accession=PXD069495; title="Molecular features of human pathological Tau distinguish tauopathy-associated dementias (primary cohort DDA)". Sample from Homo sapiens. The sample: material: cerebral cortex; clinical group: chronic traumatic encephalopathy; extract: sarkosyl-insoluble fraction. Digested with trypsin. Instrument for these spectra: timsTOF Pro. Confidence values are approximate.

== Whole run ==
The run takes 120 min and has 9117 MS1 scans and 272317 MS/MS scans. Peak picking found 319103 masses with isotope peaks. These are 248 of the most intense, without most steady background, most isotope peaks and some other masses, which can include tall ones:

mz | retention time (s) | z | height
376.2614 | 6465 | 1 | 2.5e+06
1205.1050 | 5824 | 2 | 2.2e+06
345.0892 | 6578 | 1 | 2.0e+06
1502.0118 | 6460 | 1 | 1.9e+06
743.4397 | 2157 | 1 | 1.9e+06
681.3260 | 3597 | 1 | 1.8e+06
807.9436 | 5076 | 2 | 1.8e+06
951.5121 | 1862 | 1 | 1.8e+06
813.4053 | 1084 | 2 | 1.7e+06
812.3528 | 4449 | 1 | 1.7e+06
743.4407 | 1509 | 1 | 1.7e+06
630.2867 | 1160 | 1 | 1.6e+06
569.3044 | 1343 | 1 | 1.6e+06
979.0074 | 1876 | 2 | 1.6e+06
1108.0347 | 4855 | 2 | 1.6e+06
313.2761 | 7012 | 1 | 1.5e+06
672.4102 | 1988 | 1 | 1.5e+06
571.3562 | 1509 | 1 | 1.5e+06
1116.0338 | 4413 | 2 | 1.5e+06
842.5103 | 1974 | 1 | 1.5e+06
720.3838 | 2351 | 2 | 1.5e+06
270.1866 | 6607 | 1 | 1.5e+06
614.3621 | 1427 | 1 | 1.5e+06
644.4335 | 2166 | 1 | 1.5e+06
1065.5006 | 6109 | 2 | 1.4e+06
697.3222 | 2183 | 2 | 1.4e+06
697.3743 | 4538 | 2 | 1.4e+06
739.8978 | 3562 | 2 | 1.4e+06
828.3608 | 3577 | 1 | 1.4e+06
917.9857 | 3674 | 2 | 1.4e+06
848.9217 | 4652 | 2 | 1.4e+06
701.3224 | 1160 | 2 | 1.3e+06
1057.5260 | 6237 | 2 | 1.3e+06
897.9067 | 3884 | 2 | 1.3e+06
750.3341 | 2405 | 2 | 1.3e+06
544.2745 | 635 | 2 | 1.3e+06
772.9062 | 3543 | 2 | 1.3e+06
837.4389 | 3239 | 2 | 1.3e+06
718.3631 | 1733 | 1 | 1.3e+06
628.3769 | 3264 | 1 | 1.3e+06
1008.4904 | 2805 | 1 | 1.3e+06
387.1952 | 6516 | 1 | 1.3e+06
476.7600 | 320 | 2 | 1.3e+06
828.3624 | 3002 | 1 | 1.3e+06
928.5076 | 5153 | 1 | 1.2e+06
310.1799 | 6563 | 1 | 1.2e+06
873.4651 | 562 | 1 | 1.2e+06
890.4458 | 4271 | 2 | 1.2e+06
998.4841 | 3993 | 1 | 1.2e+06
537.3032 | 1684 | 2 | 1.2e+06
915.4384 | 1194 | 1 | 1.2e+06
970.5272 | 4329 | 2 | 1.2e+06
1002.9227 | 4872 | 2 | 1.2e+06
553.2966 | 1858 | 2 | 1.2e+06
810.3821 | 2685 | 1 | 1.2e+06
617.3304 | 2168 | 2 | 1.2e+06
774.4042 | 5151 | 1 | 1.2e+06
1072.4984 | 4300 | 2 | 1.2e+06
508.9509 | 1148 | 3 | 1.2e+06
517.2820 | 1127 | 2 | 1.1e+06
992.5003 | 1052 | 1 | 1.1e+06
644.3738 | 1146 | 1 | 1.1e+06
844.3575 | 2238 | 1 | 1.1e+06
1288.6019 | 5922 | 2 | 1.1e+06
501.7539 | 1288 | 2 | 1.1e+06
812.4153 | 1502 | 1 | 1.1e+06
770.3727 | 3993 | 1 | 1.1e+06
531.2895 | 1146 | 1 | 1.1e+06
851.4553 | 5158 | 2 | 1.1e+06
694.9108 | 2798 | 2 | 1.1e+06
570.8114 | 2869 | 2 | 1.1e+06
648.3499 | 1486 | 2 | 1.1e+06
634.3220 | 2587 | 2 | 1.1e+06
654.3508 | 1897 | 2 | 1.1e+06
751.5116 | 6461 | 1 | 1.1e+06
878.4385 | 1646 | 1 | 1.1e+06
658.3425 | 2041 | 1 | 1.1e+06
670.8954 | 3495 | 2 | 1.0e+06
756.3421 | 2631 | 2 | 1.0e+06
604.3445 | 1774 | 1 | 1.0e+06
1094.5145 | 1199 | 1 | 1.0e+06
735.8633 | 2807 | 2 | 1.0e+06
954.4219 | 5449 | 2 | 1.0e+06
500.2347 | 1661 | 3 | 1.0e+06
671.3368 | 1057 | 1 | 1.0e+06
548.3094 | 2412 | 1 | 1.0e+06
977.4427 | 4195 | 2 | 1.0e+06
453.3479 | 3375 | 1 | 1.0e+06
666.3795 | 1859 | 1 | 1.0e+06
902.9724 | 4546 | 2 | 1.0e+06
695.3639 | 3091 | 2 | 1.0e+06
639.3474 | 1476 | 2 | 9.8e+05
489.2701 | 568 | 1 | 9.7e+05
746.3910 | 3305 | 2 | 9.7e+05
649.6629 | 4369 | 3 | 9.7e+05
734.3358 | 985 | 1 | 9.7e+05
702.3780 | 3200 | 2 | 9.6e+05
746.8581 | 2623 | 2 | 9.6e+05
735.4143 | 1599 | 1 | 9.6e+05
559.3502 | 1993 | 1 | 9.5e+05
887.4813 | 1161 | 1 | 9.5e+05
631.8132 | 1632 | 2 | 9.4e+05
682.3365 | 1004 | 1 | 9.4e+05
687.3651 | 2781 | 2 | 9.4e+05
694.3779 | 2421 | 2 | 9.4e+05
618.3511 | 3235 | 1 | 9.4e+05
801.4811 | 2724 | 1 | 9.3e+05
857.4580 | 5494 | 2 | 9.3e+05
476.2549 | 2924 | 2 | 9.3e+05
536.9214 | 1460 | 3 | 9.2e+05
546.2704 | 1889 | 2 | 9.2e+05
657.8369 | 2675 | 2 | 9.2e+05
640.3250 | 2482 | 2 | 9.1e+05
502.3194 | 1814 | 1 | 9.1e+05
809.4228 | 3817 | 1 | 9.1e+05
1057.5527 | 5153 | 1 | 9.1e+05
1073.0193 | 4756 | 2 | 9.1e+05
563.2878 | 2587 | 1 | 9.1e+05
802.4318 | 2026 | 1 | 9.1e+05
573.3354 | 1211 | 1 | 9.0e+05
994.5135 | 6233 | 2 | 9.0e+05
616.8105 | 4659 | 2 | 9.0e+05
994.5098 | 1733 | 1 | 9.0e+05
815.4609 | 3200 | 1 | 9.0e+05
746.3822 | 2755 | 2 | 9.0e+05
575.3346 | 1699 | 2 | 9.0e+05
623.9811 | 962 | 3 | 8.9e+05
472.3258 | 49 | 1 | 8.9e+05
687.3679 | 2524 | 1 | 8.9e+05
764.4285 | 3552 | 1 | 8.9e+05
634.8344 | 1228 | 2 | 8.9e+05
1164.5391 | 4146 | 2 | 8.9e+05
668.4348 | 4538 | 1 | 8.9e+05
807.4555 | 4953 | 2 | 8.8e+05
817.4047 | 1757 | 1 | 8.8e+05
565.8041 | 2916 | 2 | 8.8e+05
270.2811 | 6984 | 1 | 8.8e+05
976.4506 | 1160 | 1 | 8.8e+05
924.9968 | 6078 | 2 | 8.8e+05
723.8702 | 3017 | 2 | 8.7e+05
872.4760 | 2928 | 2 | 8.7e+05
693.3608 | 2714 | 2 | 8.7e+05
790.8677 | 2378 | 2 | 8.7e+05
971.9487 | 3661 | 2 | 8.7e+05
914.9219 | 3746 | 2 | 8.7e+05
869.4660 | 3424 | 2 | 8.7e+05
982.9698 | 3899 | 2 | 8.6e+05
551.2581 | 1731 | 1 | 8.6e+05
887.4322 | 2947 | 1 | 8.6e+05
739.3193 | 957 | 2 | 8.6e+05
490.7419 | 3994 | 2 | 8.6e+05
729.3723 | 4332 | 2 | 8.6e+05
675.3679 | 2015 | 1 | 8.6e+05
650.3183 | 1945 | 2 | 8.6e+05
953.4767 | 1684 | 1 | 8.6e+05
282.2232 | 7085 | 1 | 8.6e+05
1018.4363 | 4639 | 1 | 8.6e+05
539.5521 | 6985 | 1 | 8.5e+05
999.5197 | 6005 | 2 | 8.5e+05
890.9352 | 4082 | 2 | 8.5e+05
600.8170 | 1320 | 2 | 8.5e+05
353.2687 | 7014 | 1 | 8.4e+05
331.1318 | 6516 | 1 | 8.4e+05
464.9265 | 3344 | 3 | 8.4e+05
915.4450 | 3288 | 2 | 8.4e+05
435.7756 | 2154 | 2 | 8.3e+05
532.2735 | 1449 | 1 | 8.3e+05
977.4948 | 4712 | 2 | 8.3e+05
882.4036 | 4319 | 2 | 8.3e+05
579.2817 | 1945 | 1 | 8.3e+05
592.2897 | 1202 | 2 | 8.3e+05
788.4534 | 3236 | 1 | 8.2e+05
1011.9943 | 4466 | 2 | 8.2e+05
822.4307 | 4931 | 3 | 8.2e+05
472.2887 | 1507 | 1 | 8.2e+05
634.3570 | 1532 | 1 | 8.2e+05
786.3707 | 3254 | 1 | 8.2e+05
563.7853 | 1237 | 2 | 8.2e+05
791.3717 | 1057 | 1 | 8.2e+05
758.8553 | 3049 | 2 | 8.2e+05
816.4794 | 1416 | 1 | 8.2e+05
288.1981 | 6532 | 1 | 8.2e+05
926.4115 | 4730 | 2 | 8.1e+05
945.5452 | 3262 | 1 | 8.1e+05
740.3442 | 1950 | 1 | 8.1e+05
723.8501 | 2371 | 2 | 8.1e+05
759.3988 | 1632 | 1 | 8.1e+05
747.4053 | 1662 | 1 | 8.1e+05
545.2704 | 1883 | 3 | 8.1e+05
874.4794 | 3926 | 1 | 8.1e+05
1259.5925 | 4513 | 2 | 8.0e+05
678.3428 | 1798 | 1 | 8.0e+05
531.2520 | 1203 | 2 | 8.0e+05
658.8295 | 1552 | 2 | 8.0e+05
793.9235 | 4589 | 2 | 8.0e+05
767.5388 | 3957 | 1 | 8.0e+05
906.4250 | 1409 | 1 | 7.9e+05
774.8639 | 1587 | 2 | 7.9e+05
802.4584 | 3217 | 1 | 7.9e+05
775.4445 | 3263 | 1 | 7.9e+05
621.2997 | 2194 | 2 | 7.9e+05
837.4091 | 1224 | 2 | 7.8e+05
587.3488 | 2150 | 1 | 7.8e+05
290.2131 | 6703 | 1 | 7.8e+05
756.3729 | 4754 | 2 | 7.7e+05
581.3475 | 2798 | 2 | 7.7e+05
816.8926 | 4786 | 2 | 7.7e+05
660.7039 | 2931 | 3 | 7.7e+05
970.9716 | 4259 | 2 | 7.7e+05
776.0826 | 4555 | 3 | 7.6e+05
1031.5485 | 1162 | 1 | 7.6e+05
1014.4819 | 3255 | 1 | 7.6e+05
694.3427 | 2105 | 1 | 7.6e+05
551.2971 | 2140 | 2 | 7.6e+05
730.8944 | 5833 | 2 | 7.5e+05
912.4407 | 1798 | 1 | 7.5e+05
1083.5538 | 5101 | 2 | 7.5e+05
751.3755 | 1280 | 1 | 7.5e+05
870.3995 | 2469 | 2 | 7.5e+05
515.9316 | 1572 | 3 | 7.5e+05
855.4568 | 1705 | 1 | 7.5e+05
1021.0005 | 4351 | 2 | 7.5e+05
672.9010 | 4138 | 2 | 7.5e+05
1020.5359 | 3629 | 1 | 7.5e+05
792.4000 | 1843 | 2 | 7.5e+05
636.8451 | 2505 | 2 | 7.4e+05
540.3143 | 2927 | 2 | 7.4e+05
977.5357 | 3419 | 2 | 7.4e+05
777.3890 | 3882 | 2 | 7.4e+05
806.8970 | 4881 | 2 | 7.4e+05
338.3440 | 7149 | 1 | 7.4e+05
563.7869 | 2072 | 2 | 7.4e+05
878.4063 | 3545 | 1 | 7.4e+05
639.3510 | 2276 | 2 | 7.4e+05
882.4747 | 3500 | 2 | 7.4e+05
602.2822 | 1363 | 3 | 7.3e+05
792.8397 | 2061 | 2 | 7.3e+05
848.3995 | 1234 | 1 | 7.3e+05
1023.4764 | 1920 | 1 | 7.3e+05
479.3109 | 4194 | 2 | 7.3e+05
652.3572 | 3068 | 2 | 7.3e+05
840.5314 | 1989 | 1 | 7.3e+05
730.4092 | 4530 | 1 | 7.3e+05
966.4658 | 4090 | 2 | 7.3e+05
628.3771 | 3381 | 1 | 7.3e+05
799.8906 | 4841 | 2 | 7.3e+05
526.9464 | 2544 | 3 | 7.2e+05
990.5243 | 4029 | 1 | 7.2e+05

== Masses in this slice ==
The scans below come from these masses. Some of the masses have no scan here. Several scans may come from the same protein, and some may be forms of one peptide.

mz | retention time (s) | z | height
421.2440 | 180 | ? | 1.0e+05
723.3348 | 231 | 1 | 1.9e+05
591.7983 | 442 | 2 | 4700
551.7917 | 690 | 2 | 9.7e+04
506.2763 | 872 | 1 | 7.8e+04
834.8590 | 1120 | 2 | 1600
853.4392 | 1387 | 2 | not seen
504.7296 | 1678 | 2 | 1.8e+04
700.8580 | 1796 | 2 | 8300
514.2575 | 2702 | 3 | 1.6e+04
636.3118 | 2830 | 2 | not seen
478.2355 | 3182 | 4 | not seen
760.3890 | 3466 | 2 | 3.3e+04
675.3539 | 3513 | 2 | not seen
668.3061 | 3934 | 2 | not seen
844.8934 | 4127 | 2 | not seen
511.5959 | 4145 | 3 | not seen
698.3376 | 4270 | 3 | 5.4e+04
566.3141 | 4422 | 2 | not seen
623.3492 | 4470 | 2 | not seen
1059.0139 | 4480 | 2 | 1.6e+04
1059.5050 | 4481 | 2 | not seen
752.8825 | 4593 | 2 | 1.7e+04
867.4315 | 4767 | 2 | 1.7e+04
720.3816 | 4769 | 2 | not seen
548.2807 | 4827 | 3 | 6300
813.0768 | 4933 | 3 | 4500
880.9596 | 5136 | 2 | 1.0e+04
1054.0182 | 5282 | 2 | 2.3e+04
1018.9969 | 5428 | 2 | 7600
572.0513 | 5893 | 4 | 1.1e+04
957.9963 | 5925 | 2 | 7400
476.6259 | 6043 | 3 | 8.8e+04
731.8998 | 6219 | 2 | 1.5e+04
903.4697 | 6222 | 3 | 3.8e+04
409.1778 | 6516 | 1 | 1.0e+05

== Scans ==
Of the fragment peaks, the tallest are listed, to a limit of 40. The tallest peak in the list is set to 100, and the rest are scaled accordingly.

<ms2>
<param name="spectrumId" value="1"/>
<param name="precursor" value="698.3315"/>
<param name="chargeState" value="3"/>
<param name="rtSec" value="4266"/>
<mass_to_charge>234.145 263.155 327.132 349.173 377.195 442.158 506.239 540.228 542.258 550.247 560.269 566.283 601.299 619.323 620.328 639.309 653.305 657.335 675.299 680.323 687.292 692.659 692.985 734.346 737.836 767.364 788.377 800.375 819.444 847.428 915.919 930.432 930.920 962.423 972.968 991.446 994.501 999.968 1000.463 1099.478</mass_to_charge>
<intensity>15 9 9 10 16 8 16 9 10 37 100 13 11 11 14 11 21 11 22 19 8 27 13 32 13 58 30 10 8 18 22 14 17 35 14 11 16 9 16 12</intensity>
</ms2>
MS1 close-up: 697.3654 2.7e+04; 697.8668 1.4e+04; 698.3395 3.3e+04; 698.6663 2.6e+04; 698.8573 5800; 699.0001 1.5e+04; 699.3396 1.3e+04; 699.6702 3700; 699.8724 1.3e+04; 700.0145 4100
Peptide call: unidentified

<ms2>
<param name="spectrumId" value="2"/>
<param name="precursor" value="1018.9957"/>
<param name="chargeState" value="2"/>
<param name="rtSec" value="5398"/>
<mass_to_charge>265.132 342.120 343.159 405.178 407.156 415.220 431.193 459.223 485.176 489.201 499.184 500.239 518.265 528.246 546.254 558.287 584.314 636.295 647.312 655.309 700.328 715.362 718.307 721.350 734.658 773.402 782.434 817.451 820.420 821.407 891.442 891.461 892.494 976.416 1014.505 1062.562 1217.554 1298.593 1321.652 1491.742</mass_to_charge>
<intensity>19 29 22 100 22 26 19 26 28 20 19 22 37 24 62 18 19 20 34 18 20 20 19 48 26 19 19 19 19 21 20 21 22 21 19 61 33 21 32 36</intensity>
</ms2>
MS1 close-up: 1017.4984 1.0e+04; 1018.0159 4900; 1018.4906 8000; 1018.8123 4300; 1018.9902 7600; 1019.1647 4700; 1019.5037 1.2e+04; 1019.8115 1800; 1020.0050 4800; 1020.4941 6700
Peptide call: DGPYITAEEAVAVYTTTVH
Probability correct: 90%
Fragment ions:
  415.22 int(ITAE)
  528.25 b_5-H2O+
  546.25 b_5+
  558.29 y_5+
  647.31 b_6+
  700.33 b_7-H2O+
  721.35 y_6+
  820.42 y_7+
  891.46 y_8+
  976.42 b_9+
  1217.55 b_12+
  1491.74 y_14+

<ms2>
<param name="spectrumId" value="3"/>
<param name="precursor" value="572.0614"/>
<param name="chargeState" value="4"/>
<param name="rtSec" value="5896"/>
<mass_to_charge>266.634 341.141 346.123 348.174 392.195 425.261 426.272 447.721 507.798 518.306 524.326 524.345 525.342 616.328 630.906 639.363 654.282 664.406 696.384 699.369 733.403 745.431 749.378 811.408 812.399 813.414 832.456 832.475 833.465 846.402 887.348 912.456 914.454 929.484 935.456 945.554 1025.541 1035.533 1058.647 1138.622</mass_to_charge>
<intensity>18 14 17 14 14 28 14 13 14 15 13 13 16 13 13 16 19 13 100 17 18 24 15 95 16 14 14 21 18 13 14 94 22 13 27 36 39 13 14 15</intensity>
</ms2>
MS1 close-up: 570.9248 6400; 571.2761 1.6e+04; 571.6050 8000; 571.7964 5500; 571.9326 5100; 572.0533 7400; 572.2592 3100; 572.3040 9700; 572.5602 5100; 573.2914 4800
Peptide call: DSSQVHPLAVLLLTDGDVHIR
Probability correct: 99%
Fragment ions:
  425.26 y_3+
  447.72 y_8-H2O++
  524.33 y_4+
  639.36 y_5+
  654.28 b_6+
  696.38 y_6+
  811.41 y_7+
  846.40 b_8-H2O+
  912.46 y_8+
  935.46 b_9+
  1025.54 y_9+
  1138.62 y_10+

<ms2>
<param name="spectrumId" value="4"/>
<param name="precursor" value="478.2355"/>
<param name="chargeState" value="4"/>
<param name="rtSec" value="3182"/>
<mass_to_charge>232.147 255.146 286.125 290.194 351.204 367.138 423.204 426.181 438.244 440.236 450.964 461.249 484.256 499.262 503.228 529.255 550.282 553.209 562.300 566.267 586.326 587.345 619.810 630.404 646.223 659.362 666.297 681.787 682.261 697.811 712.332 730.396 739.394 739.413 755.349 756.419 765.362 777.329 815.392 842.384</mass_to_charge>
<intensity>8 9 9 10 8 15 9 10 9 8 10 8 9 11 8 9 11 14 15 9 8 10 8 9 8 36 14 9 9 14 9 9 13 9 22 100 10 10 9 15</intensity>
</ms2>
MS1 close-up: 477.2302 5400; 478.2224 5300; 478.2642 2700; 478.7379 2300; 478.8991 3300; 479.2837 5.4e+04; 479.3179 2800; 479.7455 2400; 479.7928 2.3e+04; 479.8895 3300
Peptide call: GEDNHWIC[Propionamide]KPWNLAR
Probability correct: 75%
Alternative assignments: anything else (25%)
Fragment ions:
  367.14 int(DNH)
  553.21 b_5+
  586.33 y_9++
  659.36 y_5+
  739.39 y_6-NH3+
  756.42 y_6+

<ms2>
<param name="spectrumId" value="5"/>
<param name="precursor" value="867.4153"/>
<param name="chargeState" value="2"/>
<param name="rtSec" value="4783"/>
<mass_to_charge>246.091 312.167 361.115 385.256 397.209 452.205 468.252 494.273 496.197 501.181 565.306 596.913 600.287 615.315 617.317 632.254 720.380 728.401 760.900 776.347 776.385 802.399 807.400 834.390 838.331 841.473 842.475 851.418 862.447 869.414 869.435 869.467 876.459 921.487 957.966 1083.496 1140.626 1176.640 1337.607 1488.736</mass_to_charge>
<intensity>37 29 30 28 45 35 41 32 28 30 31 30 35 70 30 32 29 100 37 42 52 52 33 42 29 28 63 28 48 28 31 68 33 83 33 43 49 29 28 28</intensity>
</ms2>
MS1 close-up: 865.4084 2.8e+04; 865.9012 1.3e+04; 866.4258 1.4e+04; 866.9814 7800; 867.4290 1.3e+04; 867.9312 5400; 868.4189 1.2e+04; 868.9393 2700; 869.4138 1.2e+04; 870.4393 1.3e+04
Peptide call: MNSSC[Propionamide]ADILLFASYK
Probability correct: 99%
Fragment ions:
  246.09 b_2+
  361.12 int(C[Propionamide]AD)
  397.21 y_3+
  468.25 y_4+
  615.32 y_5+
  728.40 y_6+
  841.47 y_7+
  1140.63 y_10+
  1337.61 b_12+
  1488.74 y_13+

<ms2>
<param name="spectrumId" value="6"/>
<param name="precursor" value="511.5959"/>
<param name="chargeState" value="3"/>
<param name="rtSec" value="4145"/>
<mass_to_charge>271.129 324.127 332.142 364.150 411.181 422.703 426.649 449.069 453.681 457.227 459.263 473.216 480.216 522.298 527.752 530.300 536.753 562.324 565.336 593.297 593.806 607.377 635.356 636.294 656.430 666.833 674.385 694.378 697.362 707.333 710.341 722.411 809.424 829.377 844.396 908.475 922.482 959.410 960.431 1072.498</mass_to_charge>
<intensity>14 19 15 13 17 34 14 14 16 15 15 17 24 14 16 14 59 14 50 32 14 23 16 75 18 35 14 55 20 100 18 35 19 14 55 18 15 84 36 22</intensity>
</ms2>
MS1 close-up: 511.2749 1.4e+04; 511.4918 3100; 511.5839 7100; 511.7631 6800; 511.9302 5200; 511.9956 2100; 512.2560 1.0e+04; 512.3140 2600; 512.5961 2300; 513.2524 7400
Peptide call: SIFLIDHAWTC[Propionamide]R
Probability correct: 99%
Fragment ions:
  332.14 y_2-NH3+
  422.70 y_6++
  480.22 y_7++
  527.75 y_8-H2O++
  536.75 y_8++
  593.30 y_9++
  636.29 y_4+
  666.83 y_10++
  707.33 y_5+
  844.40 y_6+
  959.41 y_7+
  1072.50 y_8+

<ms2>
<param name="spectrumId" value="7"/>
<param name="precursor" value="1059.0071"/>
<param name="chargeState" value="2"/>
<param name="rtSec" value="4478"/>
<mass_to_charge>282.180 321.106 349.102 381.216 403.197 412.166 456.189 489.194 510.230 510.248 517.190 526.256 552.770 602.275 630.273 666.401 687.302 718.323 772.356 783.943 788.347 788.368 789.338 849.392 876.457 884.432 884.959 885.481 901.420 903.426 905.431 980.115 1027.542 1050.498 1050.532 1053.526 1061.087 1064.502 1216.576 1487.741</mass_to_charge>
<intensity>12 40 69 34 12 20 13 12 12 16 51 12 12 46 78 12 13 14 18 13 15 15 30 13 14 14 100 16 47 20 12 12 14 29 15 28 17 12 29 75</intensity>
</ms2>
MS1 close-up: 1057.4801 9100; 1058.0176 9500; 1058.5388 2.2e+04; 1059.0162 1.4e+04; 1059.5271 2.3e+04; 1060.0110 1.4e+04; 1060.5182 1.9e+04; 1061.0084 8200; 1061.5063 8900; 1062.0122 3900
Peptide call: C[Propionamide]C[Propionamide]PAIGTLYNTNTLESFK
Probability correct: 99%
Fragment ions:
  282.18 int(PAI)
  321.11 a_2+
  349.10 b_2+
  381.22 y_3+
  489.19 a_4+
  510.25 y_4+
  517.19 b_4+
  630.27 b_5+
  687.30 b_6+
  788.35 b_7+
  876.46 y_16-NH3++
  884.96 y_16++
  901.42 b_8+
  1050.50 precursor-NH3++
  1053.53 y_9+
  1064.50 b_9+
  1216.58 y_10+
  1487.74 y_13+

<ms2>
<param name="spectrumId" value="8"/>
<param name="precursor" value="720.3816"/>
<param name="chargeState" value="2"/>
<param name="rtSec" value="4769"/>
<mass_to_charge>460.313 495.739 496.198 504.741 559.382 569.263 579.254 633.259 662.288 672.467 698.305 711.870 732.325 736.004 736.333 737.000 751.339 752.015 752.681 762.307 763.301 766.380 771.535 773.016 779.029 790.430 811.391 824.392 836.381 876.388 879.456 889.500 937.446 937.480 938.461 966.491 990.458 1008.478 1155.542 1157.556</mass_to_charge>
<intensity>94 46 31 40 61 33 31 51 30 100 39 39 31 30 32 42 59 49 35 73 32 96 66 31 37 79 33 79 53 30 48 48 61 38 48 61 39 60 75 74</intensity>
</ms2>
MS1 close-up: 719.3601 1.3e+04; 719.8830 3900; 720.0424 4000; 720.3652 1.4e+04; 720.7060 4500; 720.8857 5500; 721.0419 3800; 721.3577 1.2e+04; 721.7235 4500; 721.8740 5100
Peptide call: YDENM[Oxidation]VLVSLLK
Probability correct: 90%
Fragment ions:
  460.31 y_4+
  559.38 y_5+
  672.47 y_6+
  711.87 precursor-NH3++
  771.54 y_7+

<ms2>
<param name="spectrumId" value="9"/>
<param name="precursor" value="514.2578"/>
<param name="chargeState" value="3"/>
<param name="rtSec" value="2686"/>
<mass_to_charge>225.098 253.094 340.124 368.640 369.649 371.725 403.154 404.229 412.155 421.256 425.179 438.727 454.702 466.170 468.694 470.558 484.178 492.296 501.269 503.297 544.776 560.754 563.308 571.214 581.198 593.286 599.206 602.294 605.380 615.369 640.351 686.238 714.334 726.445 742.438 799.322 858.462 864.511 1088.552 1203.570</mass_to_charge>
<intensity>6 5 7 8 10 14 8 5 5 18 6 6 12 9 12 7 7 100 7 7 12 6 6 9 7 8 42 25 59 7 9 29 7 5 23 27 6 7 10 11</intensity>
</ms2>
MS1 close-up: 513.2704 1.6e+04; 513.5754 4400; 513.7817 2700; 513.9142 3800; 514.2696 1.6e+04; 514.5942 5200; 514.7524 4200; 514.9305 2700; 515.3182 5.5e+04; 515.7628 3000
Peptide call: LSHDSGSDHLAFVR
Probability correct: 99%
Fragment ions:
  225.10 int(SH)
  253.09 int(HD)
  340.12 int(SHD)
  371.73 y_6++
  404.23 y_3-NH3+
  421.26 y_3+
  468.69 b_9++
  492.30 y_4+
  501.27 y_9++
  544.78 y_10++
  560.75 b_11++
  593.29 y_11-H2O++
  602.29 y_11++
  605.38 y_5+
  714.33 y_13++
  742.44 y_6+
  799.32 b_8+
  1088.55 y_10+
  1203.57 y_11+

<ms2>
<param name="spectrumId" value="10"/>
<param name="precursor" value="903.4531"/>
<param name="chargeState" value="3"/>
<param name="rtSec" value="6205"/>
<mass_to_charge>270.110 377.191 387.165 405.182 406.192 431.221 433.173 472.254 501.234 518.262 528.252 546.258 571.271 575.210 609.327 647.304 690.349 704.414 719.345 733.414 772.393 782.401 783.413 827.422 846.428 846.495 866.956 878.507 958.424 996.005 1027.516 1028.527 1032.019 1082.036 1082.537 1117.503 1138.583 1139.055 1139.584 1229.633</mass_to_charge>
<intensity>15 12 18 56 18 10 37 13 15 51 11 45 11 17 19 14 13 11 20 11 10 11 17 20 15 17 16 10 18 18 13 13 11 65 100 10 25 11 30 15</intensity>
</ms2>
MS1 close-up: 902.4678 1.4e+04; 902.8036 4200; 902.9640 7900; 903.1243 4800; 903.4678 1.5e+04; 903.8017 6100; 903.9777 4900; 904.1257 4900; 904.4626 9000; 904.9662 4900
Against scan 2, the neutral mass is about 671.36 Da heavier. Shared peaks include that scan's b_5+ and b_6+. Shifted by that mass: scan 2's y_5+ to 1229.63 (y_10+ here).
Peptide call: DGPYITAEEAVAVYTTTVHWLESR
Probability correct: 90%
Fragment ions:
  270.11 b_3+
  433.17 b_4+
  518.26 a_5+
  528.25 b_5-H2O+
  546.26 b_5+
  647.30 b_6+
  690.35 y_5+
  827.42 y_6+
  866.96 y_15++
  958.42 b_9-H2O+
  996.01 y_17++
  1082.04 y_19++
  1082.54 y_19++ isotope
  1138.58 y_20++
  1229.63 y_10+

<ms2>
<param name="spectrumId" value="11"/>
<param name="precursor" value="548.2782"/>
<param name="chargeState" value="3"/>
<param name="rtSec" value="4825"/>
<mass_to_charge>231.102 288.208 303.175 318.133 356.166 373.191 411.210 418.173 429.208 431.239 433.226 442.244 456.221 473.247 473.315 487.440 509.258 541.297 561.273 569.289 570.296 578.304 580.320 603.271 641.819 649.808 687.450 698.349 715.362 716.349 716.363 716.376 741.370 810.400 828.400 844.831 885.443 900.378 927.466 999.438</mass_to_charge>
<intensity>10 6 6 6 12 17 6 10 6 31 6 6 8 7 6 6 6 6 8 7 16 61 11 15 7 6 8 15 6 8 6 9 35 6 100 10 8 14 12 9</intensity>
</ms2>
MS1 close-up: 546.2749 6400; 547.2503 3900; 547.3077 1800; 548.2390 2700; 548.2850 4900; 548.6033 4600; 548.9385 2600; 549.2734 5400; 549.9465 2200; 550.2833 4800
Peptide call: TELPQFVSYFQQR
Probability correct: 99%
Fragment ions:
  231.10 b_2+
  303.18 y_2+
  431.24 y_3+
  541.30 a_5+
  561.27 y_4-NH3+
  569.29 b_5+
  578.30 y_4+
  641.82 y_10-NH3++
  698.35 b_6-H2O+
  716.36 b_6+
  741.37 y_5+
  810.40 y_6-H2O+
  828.40 y_6+
  885.44 b_8-NH3+
  927.47 y_7+

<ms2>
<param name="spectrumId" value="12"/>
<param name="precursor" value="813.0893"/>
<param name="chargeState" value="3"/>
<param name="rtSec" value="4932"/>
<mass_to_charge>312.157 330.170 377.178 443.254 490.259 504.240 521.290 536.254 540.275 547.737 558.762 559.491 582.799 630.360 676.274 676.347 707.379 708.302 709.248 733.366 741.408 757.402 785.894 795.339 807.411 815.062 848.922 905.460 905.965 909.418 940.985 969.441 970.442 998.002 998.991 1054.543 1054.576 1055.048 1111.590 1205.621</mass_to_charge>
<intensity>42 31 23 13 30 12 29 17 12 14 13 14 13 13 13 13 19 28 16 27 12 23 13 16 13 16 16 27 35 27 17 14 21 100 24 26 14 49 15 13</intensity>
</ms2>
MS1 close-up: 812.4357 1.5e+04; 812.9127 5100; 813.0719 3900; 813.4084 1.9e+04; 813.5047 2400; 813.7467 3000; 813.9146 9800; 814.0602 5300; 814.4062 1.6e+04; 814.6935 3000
Peptide call: DTILNAIEQHPVVVISGDTGC[Propionamide]GK
Probability correct: 90%
Fragment ions:
  312.16 b_3-H2O+
  330.17 b_3+
  443.25 b_4+
  504.24 y_10++
  536.25 y_5+
  540.28 b_5-NH3+
  707.38 b_13-NH3++
  708.30 y_7+
  741.41 b_7+
  795.34 y_8+
  807.41 precursor-NH3+++
  848.92 y_16++
  905.46 y_17++
  905.97 y_17++ isotope
  940.99 y_18++
  998.00 y_19++
  1054.54 y_20++
  1055.05 y_20++ isotope
  1205.62 y_12+

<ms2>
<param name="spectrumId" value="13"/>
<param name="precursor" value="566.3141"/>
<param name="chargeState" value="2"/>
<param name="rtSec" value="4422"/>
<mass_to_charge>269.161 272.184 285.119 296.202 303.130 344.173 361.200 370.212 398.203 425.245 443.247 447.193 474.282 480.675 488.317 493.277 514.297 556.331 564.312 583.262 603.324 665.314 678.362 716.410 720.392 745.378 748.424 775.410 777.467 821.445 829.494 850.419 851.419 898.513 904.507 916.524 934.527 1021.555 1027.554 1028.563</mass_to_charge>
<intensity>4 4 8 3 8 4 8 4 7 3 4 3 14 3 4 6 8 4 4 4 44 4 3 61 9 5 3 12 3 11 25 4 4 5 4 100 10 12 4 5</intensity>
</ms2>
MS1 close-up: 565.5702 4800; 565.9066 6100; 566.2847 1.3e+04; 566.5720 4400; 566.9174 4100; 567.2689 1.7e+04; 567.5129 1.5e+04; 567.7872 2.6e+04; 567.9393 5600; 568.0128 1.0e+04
Peptide call: SQSLLELWR
Probability correct: 99%
Fragment ions:
  285.12 b_3-H2O+
  303.13 b_3+
  344.17 y_2-NH3+
  361.20 y_2+
  398.20 b_4-H2O+
  443.25 int(SLLE)
  474.28 y_3+
  603.32 y_4+
  716.41 y_5+
  829.49 y_6+
  898.51 y_7-H2O+
  916.52 y_7+
  1027.55 y_8-NH3+
  1028.56 y_8-NH3+ isotope

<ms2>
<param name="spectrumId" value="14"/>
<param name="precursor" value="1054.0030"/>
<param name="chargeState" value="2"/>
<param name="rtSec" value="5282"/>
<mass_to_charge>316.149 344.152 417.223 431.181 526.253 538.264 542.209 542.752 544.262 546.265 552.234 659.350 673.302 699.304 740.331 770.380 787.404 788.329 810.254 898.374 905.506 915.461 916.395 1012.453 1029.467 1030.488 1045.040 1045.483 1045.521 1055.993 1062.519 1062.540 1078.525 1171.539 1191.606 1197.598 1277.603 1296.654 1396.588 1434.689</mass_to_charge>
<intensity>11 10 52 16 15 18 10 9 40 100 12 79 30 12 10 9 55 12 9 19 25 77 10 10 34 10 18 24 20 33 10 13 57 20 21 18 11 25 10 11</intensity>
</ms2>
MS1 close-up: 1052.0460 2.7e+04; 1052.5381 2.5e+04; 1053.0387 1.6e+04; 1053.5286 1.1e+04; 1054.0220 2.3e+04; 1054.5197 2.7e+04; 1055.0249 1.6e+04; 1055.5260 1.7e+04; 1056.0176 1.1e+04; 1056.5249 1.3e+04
Peptide call: SIDDLEDQLYQQLEQNR
Probability correct: 99%
Fragment ions:
  316.15 b_3+
  417.22 y_3+
  431.18 b_4+
  526.25 b_5-H2O+
  544.26 b_5+
  546.27 y_4+
  659.35 y_5+
  673.30 b_6+
  770.38 y_6-NH3+
  787.40 y_6+
  788.33 b_7+
  898.37 b_8-H2O+
  915.46 y_7+
  916.40 b_8+
  1012.45 b_9-NH3+
  1029.47 b_9+
  1045.48 precursor-NH3++
  1078.53 y_8+
  1191.61 y_9+
  1434.69 y_11+

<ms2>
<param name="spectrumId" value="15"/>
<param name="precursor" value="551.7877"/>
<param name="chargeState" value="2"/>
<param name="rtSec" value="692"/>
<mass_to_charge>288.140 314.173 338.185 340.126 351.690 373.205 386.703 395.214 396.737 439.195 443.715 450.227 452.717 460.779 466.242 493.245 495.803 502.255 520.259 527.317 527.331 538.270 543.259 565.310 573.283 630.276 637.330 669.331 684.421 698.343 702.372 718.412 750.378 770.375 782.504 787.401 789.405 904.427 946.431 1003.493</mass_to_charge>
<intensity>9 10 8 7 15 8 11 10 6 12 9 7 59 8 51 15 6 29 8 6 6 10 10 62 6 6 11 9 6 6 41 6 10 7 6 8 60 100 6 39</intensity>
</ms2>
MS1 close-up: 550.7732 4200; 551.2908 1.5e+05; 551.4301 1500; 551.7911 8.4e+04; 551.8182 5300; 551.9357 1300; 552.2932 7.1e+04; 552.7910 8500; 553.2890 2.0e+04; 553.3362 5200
Peptide call: VVDSHVQYR
Probability correct: 99%
Fragment ions:
  314.17 b_3+
  338.19 y_2+
  340.13 int(DSH)
  351.69 y_5++
  439.20 int(VDSH)
  443.72 y_7-H2O++
  452.72 y_7++
  466.24 y_3+
  493.25 y_8-H2O++
  502.26 y_8++
  520.26 b_5-H2O+
  538.27 b_5+
  565.31 y_4+
  637.33 b_6+
  702.37 y_5+
  789.41 y_6+
  904.43 y_7+
  1003.49 y_8+

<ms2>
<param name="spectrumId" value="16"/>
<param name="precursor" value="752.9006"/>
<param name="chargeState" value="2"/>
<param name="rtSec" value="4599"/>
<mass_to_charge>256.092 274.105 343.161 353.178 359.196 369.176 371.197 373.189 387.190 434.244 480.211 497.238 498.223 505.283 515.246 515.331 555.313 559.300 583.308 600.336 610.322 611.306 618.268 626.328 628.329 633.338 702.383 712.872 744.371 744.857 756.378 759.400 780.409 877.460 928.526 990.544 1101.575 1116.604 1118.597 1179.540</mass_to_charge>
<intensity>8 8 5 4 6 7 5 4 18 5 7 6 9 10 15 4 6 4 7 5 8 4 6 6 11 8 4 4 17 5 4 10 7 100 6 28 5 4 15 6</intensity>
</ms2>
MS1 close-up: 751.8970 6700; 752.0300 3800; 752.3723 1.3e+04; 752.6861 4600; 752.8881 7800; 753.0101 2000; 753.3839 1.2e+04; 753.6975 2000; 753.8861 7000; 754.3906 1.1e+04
Peptide call: GSELQLPFQAC[Propionamide]LK
Probability correct: 99%
Fragment ions:
  256.09 b_3-H2O+
  274.11 b_3+
  369.18 b_4-H2O+
  373.19 int(PFQ)
  387.19 b_4+
  434.24 y_3+
  497.24 b_5-H2O+
  498.22 b_5-NH3+
  505.28 y_4+
  515.25 b_5+
  600.34 a_6+
  610.32 b_6-H2O+
  611.31 b_6-NH3+
  618.27 int(PFQAC[Propionamide])
  628.33 b_6+
  633.34 y_5+
  780.41 y_6+
  877.46 y_7+
  990.54 y_8+
  1101.58 y_9-NH3+
  1118.60 y_9+

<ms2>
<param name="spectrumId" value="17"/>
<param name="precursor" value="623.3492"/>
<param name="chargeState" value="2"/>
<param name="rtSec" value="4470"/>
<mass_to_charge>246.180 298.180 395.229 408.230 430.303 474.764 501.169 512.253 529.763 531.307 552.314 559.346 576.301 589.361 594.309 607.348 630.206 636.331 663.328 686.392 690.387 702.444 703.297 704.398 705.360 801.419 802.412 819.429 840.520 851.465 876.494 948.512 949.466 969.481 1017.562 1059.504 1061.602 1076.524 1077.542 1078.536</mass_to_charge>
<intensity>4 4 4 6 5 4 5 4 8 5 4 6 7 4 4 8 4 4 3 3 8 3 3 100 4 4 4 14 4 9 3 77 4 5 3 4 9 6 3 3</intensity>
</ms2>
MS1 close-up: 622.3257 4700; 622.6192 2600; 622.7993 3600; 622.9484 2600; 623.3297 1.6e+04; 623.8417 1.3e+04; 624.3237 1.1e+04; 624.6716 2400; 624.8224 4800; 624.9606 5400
Peptide call: SPIPFPPLSYK
Probability correct: 99%
Fragment ions:
  298.18 b_3+
  395.23 b_4+
  474.76 y_8++
  531.31 y_9++
  552.31 int(PIPFP)
  607.35 y_5+
  686.39 y_6-H2O+
  704.40 y_6+
  851.47 y_7+
  948.51 y_8+
  1061.60 y_9+

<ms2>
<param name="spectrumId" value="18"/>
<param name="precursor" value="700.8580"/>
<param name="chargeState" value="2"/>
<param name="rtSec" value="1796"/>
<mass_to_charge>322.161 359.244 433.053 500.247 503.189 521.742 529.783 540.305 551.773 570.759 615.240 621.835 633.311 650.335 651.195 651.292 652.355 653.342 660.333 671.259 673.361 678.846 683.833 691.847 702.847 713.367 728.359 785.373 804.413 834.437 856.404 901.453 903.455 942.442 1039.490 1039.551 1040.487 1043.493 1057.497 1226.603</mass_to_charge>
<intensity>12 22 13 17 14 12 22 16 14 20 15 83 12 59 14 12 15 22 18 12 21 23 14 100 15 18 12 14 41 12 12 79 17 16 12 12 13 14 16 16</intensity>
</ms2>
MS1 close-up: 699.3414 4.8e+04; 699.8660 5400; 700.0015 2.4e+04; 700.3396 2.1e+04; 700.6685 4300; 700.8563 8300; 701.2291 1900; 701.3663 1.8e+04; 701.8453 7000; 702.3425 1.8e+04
Peptide call: GTANRPMGAGEALR
Probability correct: 99%
Fragment ions:
  359.24 y_3+
  521.74 b_11++
  621.84 y_12++
  673.36 y_7+
  691.85 precursor-H2O++
  728.36 b_7+
  785.37 b_8+
  804.41 y_8+
  856.40 b_9+
  901.45 y_9+
  1039.55 y_10-H2O+
  1226.60 b_13+

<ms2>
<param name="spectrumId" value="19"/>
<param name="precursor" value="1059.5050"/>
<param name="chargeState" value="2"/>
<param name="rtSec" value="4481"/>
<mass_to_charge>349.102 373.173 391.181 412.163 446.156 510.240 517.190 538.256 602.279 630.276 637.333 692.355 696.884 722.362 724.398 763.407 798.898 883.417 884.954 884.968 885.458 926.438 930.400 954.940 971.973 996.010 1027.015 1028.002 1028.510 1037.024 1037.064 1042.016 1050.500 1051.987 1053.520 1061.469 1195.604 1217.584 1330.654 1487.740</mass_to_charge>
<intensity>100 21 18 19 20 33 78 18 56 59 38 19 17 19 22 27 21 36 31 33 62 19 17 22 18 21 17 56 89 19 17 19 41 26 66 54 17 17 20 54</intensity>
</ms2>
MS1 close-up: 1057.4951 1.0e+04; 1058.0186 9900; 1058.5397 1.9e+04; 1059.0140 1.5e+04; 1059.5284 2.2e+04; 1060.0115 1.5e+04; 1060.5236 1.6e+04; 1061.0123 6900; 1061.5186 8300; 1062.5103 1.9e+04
Peptide call: C[Propionamide]C[Propionamide]PAIGTLYNTNTLESFK isolated at M+1
Probability correct: 65%
Alternative assignments: C[Propionamide]C[Propionamide]PAIGTLYNTN[Deamidated]TLESFK (10%); C[Propionamide]C[Propionamide]PAIGTLYN[Deamidated]TNTLESFK (5%); anything else (20%)
Fragment ions (first sequence):
  349.10 b_2+
  446.16 b_3+
  517.19 b_4+
  602.28 a_5+
  630.28 b_5+
  724.40 y_6+
  883.42 b_8-H2O+
  884.95 y_16++
  885.46 y_16++ isotope
  971.97 y_17++
  1050.50 precursor-NH3++
  1053.52 y_9+
  1487.74 y_13+

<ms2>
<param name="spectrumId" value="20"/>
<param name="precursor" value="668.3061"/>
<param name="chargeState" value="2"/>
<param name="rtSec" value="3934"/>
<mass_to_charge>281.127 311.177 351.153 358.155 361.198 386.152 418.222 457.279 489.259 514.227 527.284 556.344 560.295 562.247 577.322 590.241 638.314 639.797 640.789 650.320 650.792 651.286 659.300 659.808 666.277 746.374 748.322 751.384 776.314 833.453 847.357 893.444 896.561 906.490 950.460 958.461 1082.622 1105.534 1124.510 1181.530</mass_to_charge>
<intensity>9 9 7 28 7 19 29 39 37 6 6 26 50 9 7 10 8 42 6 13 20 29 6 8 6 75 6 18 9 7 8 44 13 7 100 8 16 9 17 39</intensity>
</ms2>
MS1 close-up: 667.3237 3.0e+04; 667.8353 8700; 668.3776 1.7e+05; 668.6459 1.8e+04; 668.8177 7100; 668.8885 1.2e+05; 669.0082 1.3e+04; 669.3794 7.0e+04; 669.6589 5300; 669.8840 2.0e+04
Peptide call: GPGC[Propionamide]GFWAAGWR
Probability correct: 99%
Fragment ions:
  358.16 a_4+
  361.20 y_2+
  386.15 b_4+
  418.22 y_3+
  489.26 y_4+
  560.30 y_5+
  562.25 a_6+
  590.24 b_6+
  639.80 y_11++
  659.30 precursor-H2O++
  746.37 y_6+
  748.32 a_7+
  776.31 b_7+
  847.36 b_8+
  893.44 y_7+
  950.46 y_8+
  1124.51 y_9+
  1181.53 y_10+

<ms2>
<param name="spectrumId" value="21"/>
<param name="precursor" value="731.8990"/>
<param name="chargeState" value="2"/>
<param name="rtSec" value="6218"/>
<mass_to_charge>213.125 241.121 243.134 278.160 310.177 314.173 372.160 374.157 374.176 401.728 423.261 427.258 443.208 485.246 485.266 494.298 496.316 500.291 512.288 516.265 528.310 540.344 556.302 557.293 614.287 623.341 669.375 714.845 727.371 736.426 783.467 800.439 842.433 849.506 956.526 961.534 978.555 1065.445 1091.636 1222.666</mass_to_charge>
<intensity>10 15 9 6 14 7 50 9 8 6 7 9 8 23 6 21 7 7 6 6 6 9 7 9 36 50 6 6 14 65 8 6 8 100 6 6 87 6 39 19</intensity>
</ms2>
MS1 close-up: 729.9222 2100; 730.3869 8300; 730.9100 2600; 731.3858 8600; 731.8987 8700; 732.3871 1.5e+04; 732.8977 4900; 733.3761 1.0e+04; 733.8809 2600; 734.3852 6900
Peptide call: LE[Dehydrated]M[Oxidation]LEIIEAIYK
Probability correct: 90%
Fragment ions:
  243.13 int(LE)
  310.18 y_2+
  314.17 int(IEA)
  372.16 b_3+
  423.26 y_3+
  427.26 int(IIEA)
  485.25 b_4+
  494.30 y_4+
  614.29 b_5+
  623.34 y_5+
  727.37 b_6+
  736.43 y_6+
  849.51 y_7+
  961.53 y_8-NH3+
  978.56 y_8+
  1091.64 y_9+

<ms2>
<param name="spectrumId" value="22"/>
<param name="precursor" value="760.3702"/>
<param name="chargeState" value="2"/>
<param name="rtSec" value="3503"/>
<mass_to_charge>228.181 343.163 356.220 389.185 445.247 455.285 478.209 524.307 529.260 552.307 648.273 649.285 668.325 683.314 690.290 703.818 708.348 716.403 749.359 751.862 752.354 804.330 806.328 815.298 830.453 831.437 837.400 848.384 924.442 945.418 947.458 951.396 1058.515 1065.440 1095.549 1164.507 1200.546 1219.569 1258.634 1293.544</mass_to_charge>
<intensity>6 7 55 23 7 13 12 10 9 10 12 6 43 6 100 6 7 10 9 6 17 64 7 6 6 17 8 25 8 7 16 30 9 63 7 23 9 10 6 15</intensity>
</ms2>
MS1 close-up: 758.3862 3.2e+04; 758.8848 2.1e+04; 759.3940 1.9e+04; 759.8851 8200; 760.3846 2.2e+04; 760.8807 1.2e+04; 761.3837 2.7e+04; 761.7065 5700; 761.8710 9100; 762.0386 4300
Peptide call: ILEVNFNPDC[Propionamide]ER
Probability correct: 99%
Fragment ions:
  343.16 int(EVN)
  356.22 b_3+
  455.29 b_4+
  478.21 y_3+
  552.31 b_5-NH3+
  690.29 y_5+
  703.82 y_11++
  716.40 b_6+
  751.86 precursor-NH3++
  804.33 y_6+
  830.45 b_7+
  951.40 y_7+
  1065.44 y_8+
  1164.51 y_9+
  1293.54 y_10+

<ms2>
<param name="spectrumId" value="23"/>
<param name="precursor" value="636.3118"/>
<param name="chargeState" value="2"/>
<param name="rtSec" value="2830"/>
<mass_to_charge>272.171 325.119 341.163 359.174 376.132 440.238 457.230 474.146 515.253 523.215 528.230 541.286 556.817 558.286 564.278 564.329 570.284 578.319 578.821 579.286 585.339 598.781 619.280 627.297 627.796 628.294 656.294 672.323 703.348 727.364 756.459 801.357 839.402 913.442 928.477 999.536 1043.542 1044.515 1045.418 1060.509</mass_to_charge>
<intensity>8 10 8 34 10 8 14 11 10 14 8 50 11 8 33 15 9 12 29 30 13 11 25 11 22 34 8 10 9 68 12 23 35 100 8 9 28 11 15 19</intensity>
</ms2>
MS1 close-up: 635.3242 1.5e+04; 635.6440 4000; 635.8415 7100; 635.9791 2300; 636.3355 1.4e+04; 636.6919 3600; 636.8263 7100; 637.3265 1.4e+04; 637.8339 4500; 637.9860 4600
Peptide call: NPFWWTHQR
Probability correct: 99%
Fragment ions:
  341.16 b_3-H2O+
  359.17 b_3+
  440.24 y_3+
  457.23 y_6++
  528.23 b_4-NH3+
  541.29 y_4+
  570.28 y_8-H2O++
  579.29 y_8++
  627.30 precursor-H2O++
  627.80 precursor-NH3++
  628.29 precursor-NH3++ isotope
  727.36 y_5+
  913.44 y_6+
  1060.51 y_7+

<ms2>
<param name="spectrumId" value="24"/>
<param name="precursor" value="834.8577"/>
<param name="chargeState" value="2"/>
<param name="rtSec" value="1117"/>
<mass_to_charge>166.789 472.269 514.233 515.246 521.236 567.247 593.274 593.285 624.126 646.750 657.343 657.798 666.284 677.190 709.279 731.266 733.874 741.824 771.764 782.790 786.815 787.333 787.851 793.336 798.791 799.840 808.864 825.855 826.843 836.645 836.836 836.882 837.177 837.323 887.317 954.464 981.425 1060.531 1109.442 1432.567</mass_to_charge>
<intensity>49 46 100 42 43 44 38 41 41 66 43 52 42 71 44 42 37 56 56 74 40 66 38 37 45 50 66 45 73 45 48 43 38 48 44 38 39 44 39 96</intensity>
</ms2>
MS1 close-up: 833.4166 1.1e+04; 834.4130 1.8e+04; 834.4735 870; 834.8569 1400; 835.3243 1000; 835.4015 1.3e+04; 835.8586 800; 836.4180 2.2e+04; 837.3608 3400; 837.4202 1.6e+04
Peptide call: VHNYC[Propionamide]VDC[Propionamide]EETSK
Probability correct: 90%
Fragment ions:
  514.23 b_4+
  593.27 y_5+
  709.28 b_11-H2O++
  825.86 precursor-H2O++
  981.43 y_8+
  1432.57 y_11+

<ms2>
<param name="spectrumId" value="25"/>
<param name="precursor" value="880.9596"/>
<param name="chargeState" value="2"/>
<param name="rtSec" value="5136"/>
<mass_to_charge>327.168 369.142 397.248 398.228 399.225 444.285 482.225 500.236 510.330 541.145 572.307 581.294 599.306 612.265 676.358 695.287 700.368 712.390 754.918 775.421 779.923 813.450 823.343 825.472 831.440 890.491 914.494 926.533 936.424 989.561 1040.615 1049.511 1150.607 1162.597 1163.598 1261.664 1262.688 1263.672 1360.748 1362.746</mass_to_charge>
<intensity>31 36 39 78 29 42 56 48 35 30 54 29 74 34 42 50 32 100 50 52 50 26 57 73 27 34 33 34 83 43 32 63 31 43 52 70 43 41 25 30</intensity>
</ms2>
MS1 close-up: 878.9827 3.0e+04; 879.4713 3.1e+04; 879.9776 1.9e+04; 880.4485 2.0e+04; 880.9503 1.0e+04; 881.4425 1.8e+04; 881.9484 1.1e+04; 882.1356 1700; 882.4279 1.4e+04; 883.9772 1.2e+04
Peptide call: SDPSIVLLLQC[Propionamide]DMQK
Probability correct: 99%
Fragment ions:
  369.14 b_4-H2O+
  397.25 int(PSIV)
  482.23 b_5-H2O+
  500.24 b_5+
  510.33 int(PSIVL)
  581.29 b_6-H2O+
  599.31 b_6+
  695.29 y_5+
  712.39 b_7+
  779.92 y_13++
  823.34 y_6+
  825.47 b_8+
  936.42 y_7+
  1049.51 y_8+
  1162.60 y_9+
  1163.60 y_9+ isotope
  1261.66 y_10+

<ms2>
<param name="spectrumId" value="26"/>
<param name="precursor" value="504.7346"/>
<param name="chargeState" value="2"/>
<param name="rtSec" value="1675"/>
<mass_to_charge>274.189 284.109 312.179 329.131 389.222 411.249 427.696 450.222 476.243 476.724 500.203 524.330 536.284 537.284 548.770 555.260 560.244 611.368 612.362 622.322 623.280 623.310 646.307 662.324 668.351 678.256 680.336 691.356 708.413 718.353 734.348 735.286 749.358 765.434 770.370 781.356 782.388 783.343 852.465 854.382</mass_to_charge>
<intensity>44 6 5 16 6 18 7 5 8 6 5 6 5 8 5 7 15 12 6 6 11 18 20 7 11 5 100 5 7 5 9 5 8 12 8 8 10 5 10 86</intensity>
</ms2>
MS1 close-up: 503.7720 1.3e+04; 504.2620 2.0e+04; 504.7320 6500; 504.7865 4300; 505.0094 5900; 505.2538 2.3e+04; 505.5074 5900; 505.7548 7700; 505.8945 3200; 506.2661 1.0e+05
Peptide call: GPC[Propionamide]GSFDVR
Probability correct: 99%
Fragment ions:
  274.19 y_2+
  329.13 b_3+
  389.22 y_3+
  427.70 y_7++
  536.28 y_4+
  623.31 y_5+
  662.32 y_6-H2O+
  678.26 int(PC[Propionamide]GSFD)
  680.34 y_6+
  735.29 b_7+
  854.38 y_7+

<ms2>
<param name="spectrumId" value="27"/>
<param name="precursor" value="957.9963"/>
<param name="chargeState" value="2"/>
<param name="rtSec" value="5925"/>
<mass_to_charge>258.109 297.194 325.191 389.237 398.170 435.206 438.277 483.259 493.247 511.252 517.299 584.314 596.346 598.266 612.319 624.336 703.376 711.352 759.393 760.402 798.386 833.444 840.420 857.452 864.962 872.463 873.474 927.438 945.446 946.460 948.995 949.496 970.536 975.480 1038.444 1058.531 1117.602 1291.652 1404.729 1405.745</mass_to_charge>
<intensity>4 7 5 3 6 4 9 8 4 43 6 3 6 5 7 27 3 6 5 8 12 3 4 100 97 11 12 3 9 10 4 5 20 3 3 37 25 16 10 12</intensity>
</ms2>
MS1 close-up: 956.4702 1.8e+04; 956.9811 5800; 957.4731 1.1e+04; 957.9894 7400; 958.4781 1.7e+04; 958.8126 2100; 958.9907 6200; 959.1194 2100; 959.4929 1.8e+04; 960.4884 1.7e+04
Peptide call: GEPGGILC[Propionamide]FLPGWQEIK
Probability correct: 99%
Fragment ions:
  258.11 int(QE)
  389.24 y_3+
  398.17 b_5+
  435.21 int(LC[Propionamide]F)
  483.26 a_6+
  493.25 b_6-H2O+
  511.25 b_6+
  517.30 y_4+
  598.27 int(PGWQE)
  612.32 int(PGGILC[Propionamide])
  624.34 b_7+
  703.38 y_5+
  760.40 y_6+
  798.39 b_8+
  840.42 y_7-NH3+
  857.45 y_7+
  864.96 y_15++
  927.44 b_9-H2O+
  945.45 b_9+
  949.00 precursor-H2O++
  949.50 precursor-NH3++
  970.54 y_8+
  1058.53 b_10+
  1117.60 y_9+
  1291.65 y_10+
  1404.73 y_11+

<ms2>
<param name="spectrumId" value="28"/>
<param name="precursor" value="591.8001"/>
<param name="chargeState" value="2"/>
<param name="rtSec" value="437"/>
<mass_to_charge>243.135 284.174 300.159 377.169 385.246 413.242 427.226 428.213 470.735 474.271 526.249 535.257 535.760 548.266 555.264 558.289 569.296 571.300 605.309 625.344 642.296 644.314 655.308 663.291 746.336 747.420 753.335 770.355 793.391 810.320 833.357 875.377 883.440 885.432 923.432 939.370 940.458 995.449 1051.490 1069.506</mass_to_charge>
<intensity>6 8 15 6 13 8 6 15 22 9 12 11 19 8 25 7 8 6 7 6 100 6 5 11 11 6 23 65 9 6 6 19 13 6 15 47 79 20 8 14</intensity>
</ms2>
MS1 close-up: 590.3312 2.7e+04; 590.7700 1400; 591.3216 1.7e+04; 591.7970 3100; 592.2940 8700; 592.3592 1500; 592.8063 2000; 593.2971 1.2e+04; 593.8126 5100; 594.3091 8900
Peptide call: LEGLQSENHR
Probability correct: 99%
Fragment ions:
  243.14 b_2+
  300.16 b_3+
  377.17 y_6-NH3++
  385.25 a_4+
  413.24 b_4+
  428.21 int(EGLQ)
  470.74 y_8++
  526.25 y_9-H2O++
  535.26 y_9++
  555.26 y_4+
  642.30 y_5+
  753.34 y_6-NH3+
  770.36 y_6+
  883.44 y_7+
  923.43 y_8-NH3+
  940.46 y_8+
  1051.49 y_9-H2O+
  1069.51 y_9+

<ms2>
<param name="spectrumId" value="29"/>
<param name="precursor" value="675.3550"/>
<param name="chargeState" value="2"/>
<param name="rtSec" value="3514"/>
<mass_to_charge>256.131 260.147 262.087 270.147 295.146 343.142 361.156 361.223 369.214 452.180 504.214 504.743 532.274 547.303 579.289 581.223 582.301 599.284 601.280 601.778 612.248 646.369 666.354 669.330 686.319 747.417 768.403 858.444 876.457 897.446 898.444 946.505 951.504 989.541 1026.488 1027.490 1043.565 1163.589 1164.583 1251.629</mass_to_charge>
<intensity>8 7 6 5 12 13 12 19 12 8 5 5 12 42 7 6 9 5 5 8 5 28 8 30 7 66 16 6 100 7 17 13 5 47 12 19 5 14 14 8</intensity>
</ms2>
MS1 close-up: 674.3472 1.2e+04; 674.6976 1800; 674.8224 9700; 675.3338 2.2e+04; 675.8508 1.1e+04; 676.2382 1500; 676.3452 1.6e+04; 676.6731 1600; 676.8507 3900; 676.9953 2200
Peptide call: VSC[Propionamide]LETVWVSR
Probability correct: 99%
Fragment ions:
  262.09 int(SC[Propionamide])
  343.14 b_3-H2O+
  361.16 b_3+
  361.22 y_3+
  504.21 int(SC[Propionamide]LE)
  547.30 y_4+
  582.30 y_9++
  646.37 y_5+
  666.35 precursor-H2O++
  686.32 b_6-H2O+
  747.42 y_6+
  858.44 y_7-H2O+
  876.46 y_7+
  989.54 y_8+
  1163.59 y_9+
  1164.58 y_9+ isotope

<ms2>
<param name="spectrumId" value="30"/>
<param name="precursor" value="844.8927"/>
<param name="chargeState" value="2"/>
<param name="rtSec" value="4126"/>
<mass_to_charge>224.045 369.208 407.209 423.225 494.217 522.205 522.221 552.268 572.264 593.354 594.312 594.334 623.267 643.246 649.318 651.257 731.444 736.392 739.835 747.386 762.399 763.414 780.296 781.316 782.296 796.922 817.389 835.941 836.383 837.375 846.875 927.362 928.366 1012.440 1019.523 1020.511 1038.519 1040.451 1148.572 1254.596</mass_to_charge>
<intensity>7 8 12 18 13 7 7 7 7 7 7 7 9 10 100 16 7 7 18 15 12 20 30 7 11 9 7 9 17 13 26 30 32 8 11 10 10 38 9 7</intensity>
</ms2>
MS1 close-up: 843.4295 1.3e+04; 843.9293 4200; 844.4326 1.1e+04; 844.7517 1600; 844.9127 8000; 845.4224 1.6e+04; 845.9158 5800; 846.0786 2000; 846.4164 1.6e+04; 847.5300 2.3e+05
Peptide call: [Gln->pyro-Glu]-QVHC[Propionamide]EEFIPEFEK
Probability correct: 99%
Fragment ions:
  423.23 y_3+
  494.22 a_4+
  522.21 b_4+
  552.27 y_4+
  649.32 y_5+
  651.26 b_5+
  739.84 y_11++
  762.40 y_6+
  780.30 b_6+
  836.38 precursor-NH3++
  927.36 b_7+
  928.37 b_7+ isotope
  1020.51 y_8-H2O+
  1038.52 y_8+
  1040.45 b_8+

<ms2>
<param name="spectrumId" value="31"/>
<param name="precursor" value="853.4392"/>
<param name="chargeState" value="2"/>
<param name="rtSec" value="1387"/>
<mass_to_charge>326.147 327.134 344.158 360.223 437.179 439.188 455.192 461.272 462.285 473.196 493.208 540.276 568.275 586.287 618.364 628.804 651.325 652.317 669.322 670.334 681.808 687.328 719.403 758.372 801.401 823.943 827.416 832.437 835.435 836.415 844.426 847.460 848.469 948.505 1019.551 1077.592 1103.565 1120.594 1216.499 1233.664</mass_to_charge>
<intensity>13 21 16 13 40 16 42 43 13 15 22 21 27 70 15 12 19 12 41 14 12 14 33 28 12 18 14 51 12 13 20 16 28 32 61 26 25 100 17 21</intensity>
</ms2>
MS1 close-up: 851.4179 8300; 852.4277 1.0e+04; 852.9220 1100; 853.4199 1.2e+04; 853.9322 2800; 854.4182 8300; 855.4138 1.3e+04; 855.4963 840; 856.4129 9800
Peptide call: EQSQLTATQTR[Deamidated]TVNK
Probability correct: 90%
Fragment ions:
  326.15 int(QSQ-H2O)
  327.13 b_3-H2O+
  344.16 int(QSQ)
  360.22 y_3+
  455.19 b_4-H2O+
  461.27 y_4+
  473.20 b_4+
  568.28 b_5-H2O+
  586.29 b_5+
  618.36 y_5+
  669.32 b_6-H2O+
  687.33 b_6+
  719.40 y_6+
  758.37 b_7+
  844.43 precursor-H2O++
  847.46 y_7+
  948.51 y_8+
  1019.55 y_9+
  1103.57 y_10-NH3+
  1120.59 y_10+
  1233.66 y_11+

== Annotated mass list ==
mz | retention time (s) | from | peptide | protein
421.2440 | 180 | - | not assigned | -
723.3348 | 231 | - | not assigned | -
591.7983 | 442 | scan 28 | LEGLQSENHR | GABBR2
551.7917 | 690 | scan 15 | VVDSHVQYR | PRPF8
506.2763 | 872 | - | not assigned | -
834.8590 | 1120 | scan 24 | VHNYC[Propionamide]VDC[Propionamide]EETSK | SPTB
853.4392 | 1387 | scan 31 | EQSQLTATQTR[Deamidated]TVNK | PRPF8
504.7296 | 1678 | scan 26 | GPC[Propionamide]GSFDVR | DHX30
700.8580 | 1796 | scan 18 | GTANRPMGAGEALR | ILF3
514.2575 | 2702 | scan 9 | LSHDSGSDHLAFVR | DHX30
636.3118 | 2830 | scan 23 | NPFWWTHQR | PRPF8
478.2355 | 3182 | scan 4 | GEDNHWIC[Propionamide]KPWNLAR (uncertain) | TTLL12, if the peptide is right
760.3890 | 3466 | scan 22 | ILEVNFNPDC[Propionamide]ER | TTLL12
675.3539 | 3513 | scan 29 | VSC[Propionamide]LETVWVSR | DHX30
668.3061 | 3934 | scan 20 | GPGC[Propionamide]GFWAAGWR | PRPF8
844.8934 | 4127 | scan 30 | [Gln->pyro-Glu]-QVHC[Propionamide]EEFIPEFEK | TTLL12
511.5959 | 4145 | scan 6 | SIFLIDHAWTC[Propionamide]R | TTLL12
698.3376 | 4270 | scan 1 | not assigned | -
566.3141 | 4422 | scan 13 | SQSLLELWR | DHX30
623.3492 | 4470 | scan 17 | SPIPFPPLSYK | PRPF8
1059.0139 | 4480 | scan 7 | C[Propionamide]C[Propionamide]PAIGTLYNTNTLESFK | ATG7
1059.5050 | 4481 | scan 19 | C[Propionamide]C[Propionamide]PAIGTLYNTNTLESFK isolated at M+1 (uncertain) | ATG7, if the peptide is right
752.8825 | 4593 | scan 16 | GSELQLPFQAC[Propionamide]LK | PRPF8
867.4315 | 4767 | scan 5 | MNSSC[Propionamide]ADILLFASYK | PRPF8
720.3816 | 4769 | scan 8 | YDENM[Oxidation]VLVSLLK | ATG7
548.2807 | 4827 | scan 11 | TELPQFVSYFQQR | TTLL12
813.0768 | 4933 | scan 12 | DTILNAIEQHPVVVISGDTGC[Propionamide]GK | DHX30
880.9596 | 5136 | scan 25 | SDPSIVLLLQC[Propionamide]DMQK | HPCAL4
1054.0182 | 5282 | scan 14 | SIDDLEDQLYQQLEQNR | TPM1
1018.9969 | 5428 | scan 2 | DGPYITAEEAVAVYTTTVH | PRPF8
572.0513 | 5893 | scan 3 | DSSQVHPLAVLLLTDGDVHIR | DHX30
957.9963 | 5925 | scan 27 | GEPGGILC[Propionamide]FLPGWQEIK | DHX30
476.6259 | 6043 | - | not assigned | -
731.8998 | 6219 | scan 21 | LE[Dehydrated]M[Oxidation]LEIIEAIYK | HPCAL4
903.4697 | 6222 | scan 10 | DGPYITAEEAVAVYTTTVHWLESR | PRPF8
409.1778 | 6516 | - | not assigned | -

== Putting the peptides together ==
- Scans 2, 5, 10, 15, 16, 17, 20, 23 and 31: 9 peptides of Pre-mRNA-processing-splicing factor 8 (PRPF8, Q6P2Q9). These scans cover residues 557-565, 624-635, 797-820, 823-833, 1451-1459, 1622-1636, 1886-1898 and 2035-2049 of its 2335 residues.
- Scans 3, 9, 12, 13, 26, 27 and 29: 7 peptides of ATP-dependent RNA helicase DHX30 (DHX30, Q7L2E3). These scans cover residues 414-422, 441-463, 666-682, 763-773, 928-941, 1090-1110 and 1181-1189 of its 1194 residues.
- Scans 6, 11, 22 and 30: 4 peptides of Tubulin--tyrosine ligase-like protein 12 (TTLL12, Q14166). These scans cover residues 116-127, 395-407, 525-537 and 603-614 of its 644 residues. Scan 4 may belong here too.
- Scans 7 and 8: 2 peptides of Ubiquitin-like modifier-activating enzyme ATG7 (ATG7, O95352). These scans cover residues 80-97 and 203-214 of its 703 residues. Scan 19 may belong here too.
- Scans 21 and 25: 2 peptides of Hippocalcin-like protein 4 (HPCAL4, Q9UM19). These scans cover residues 119-130 and 177-191 of its 191 residues.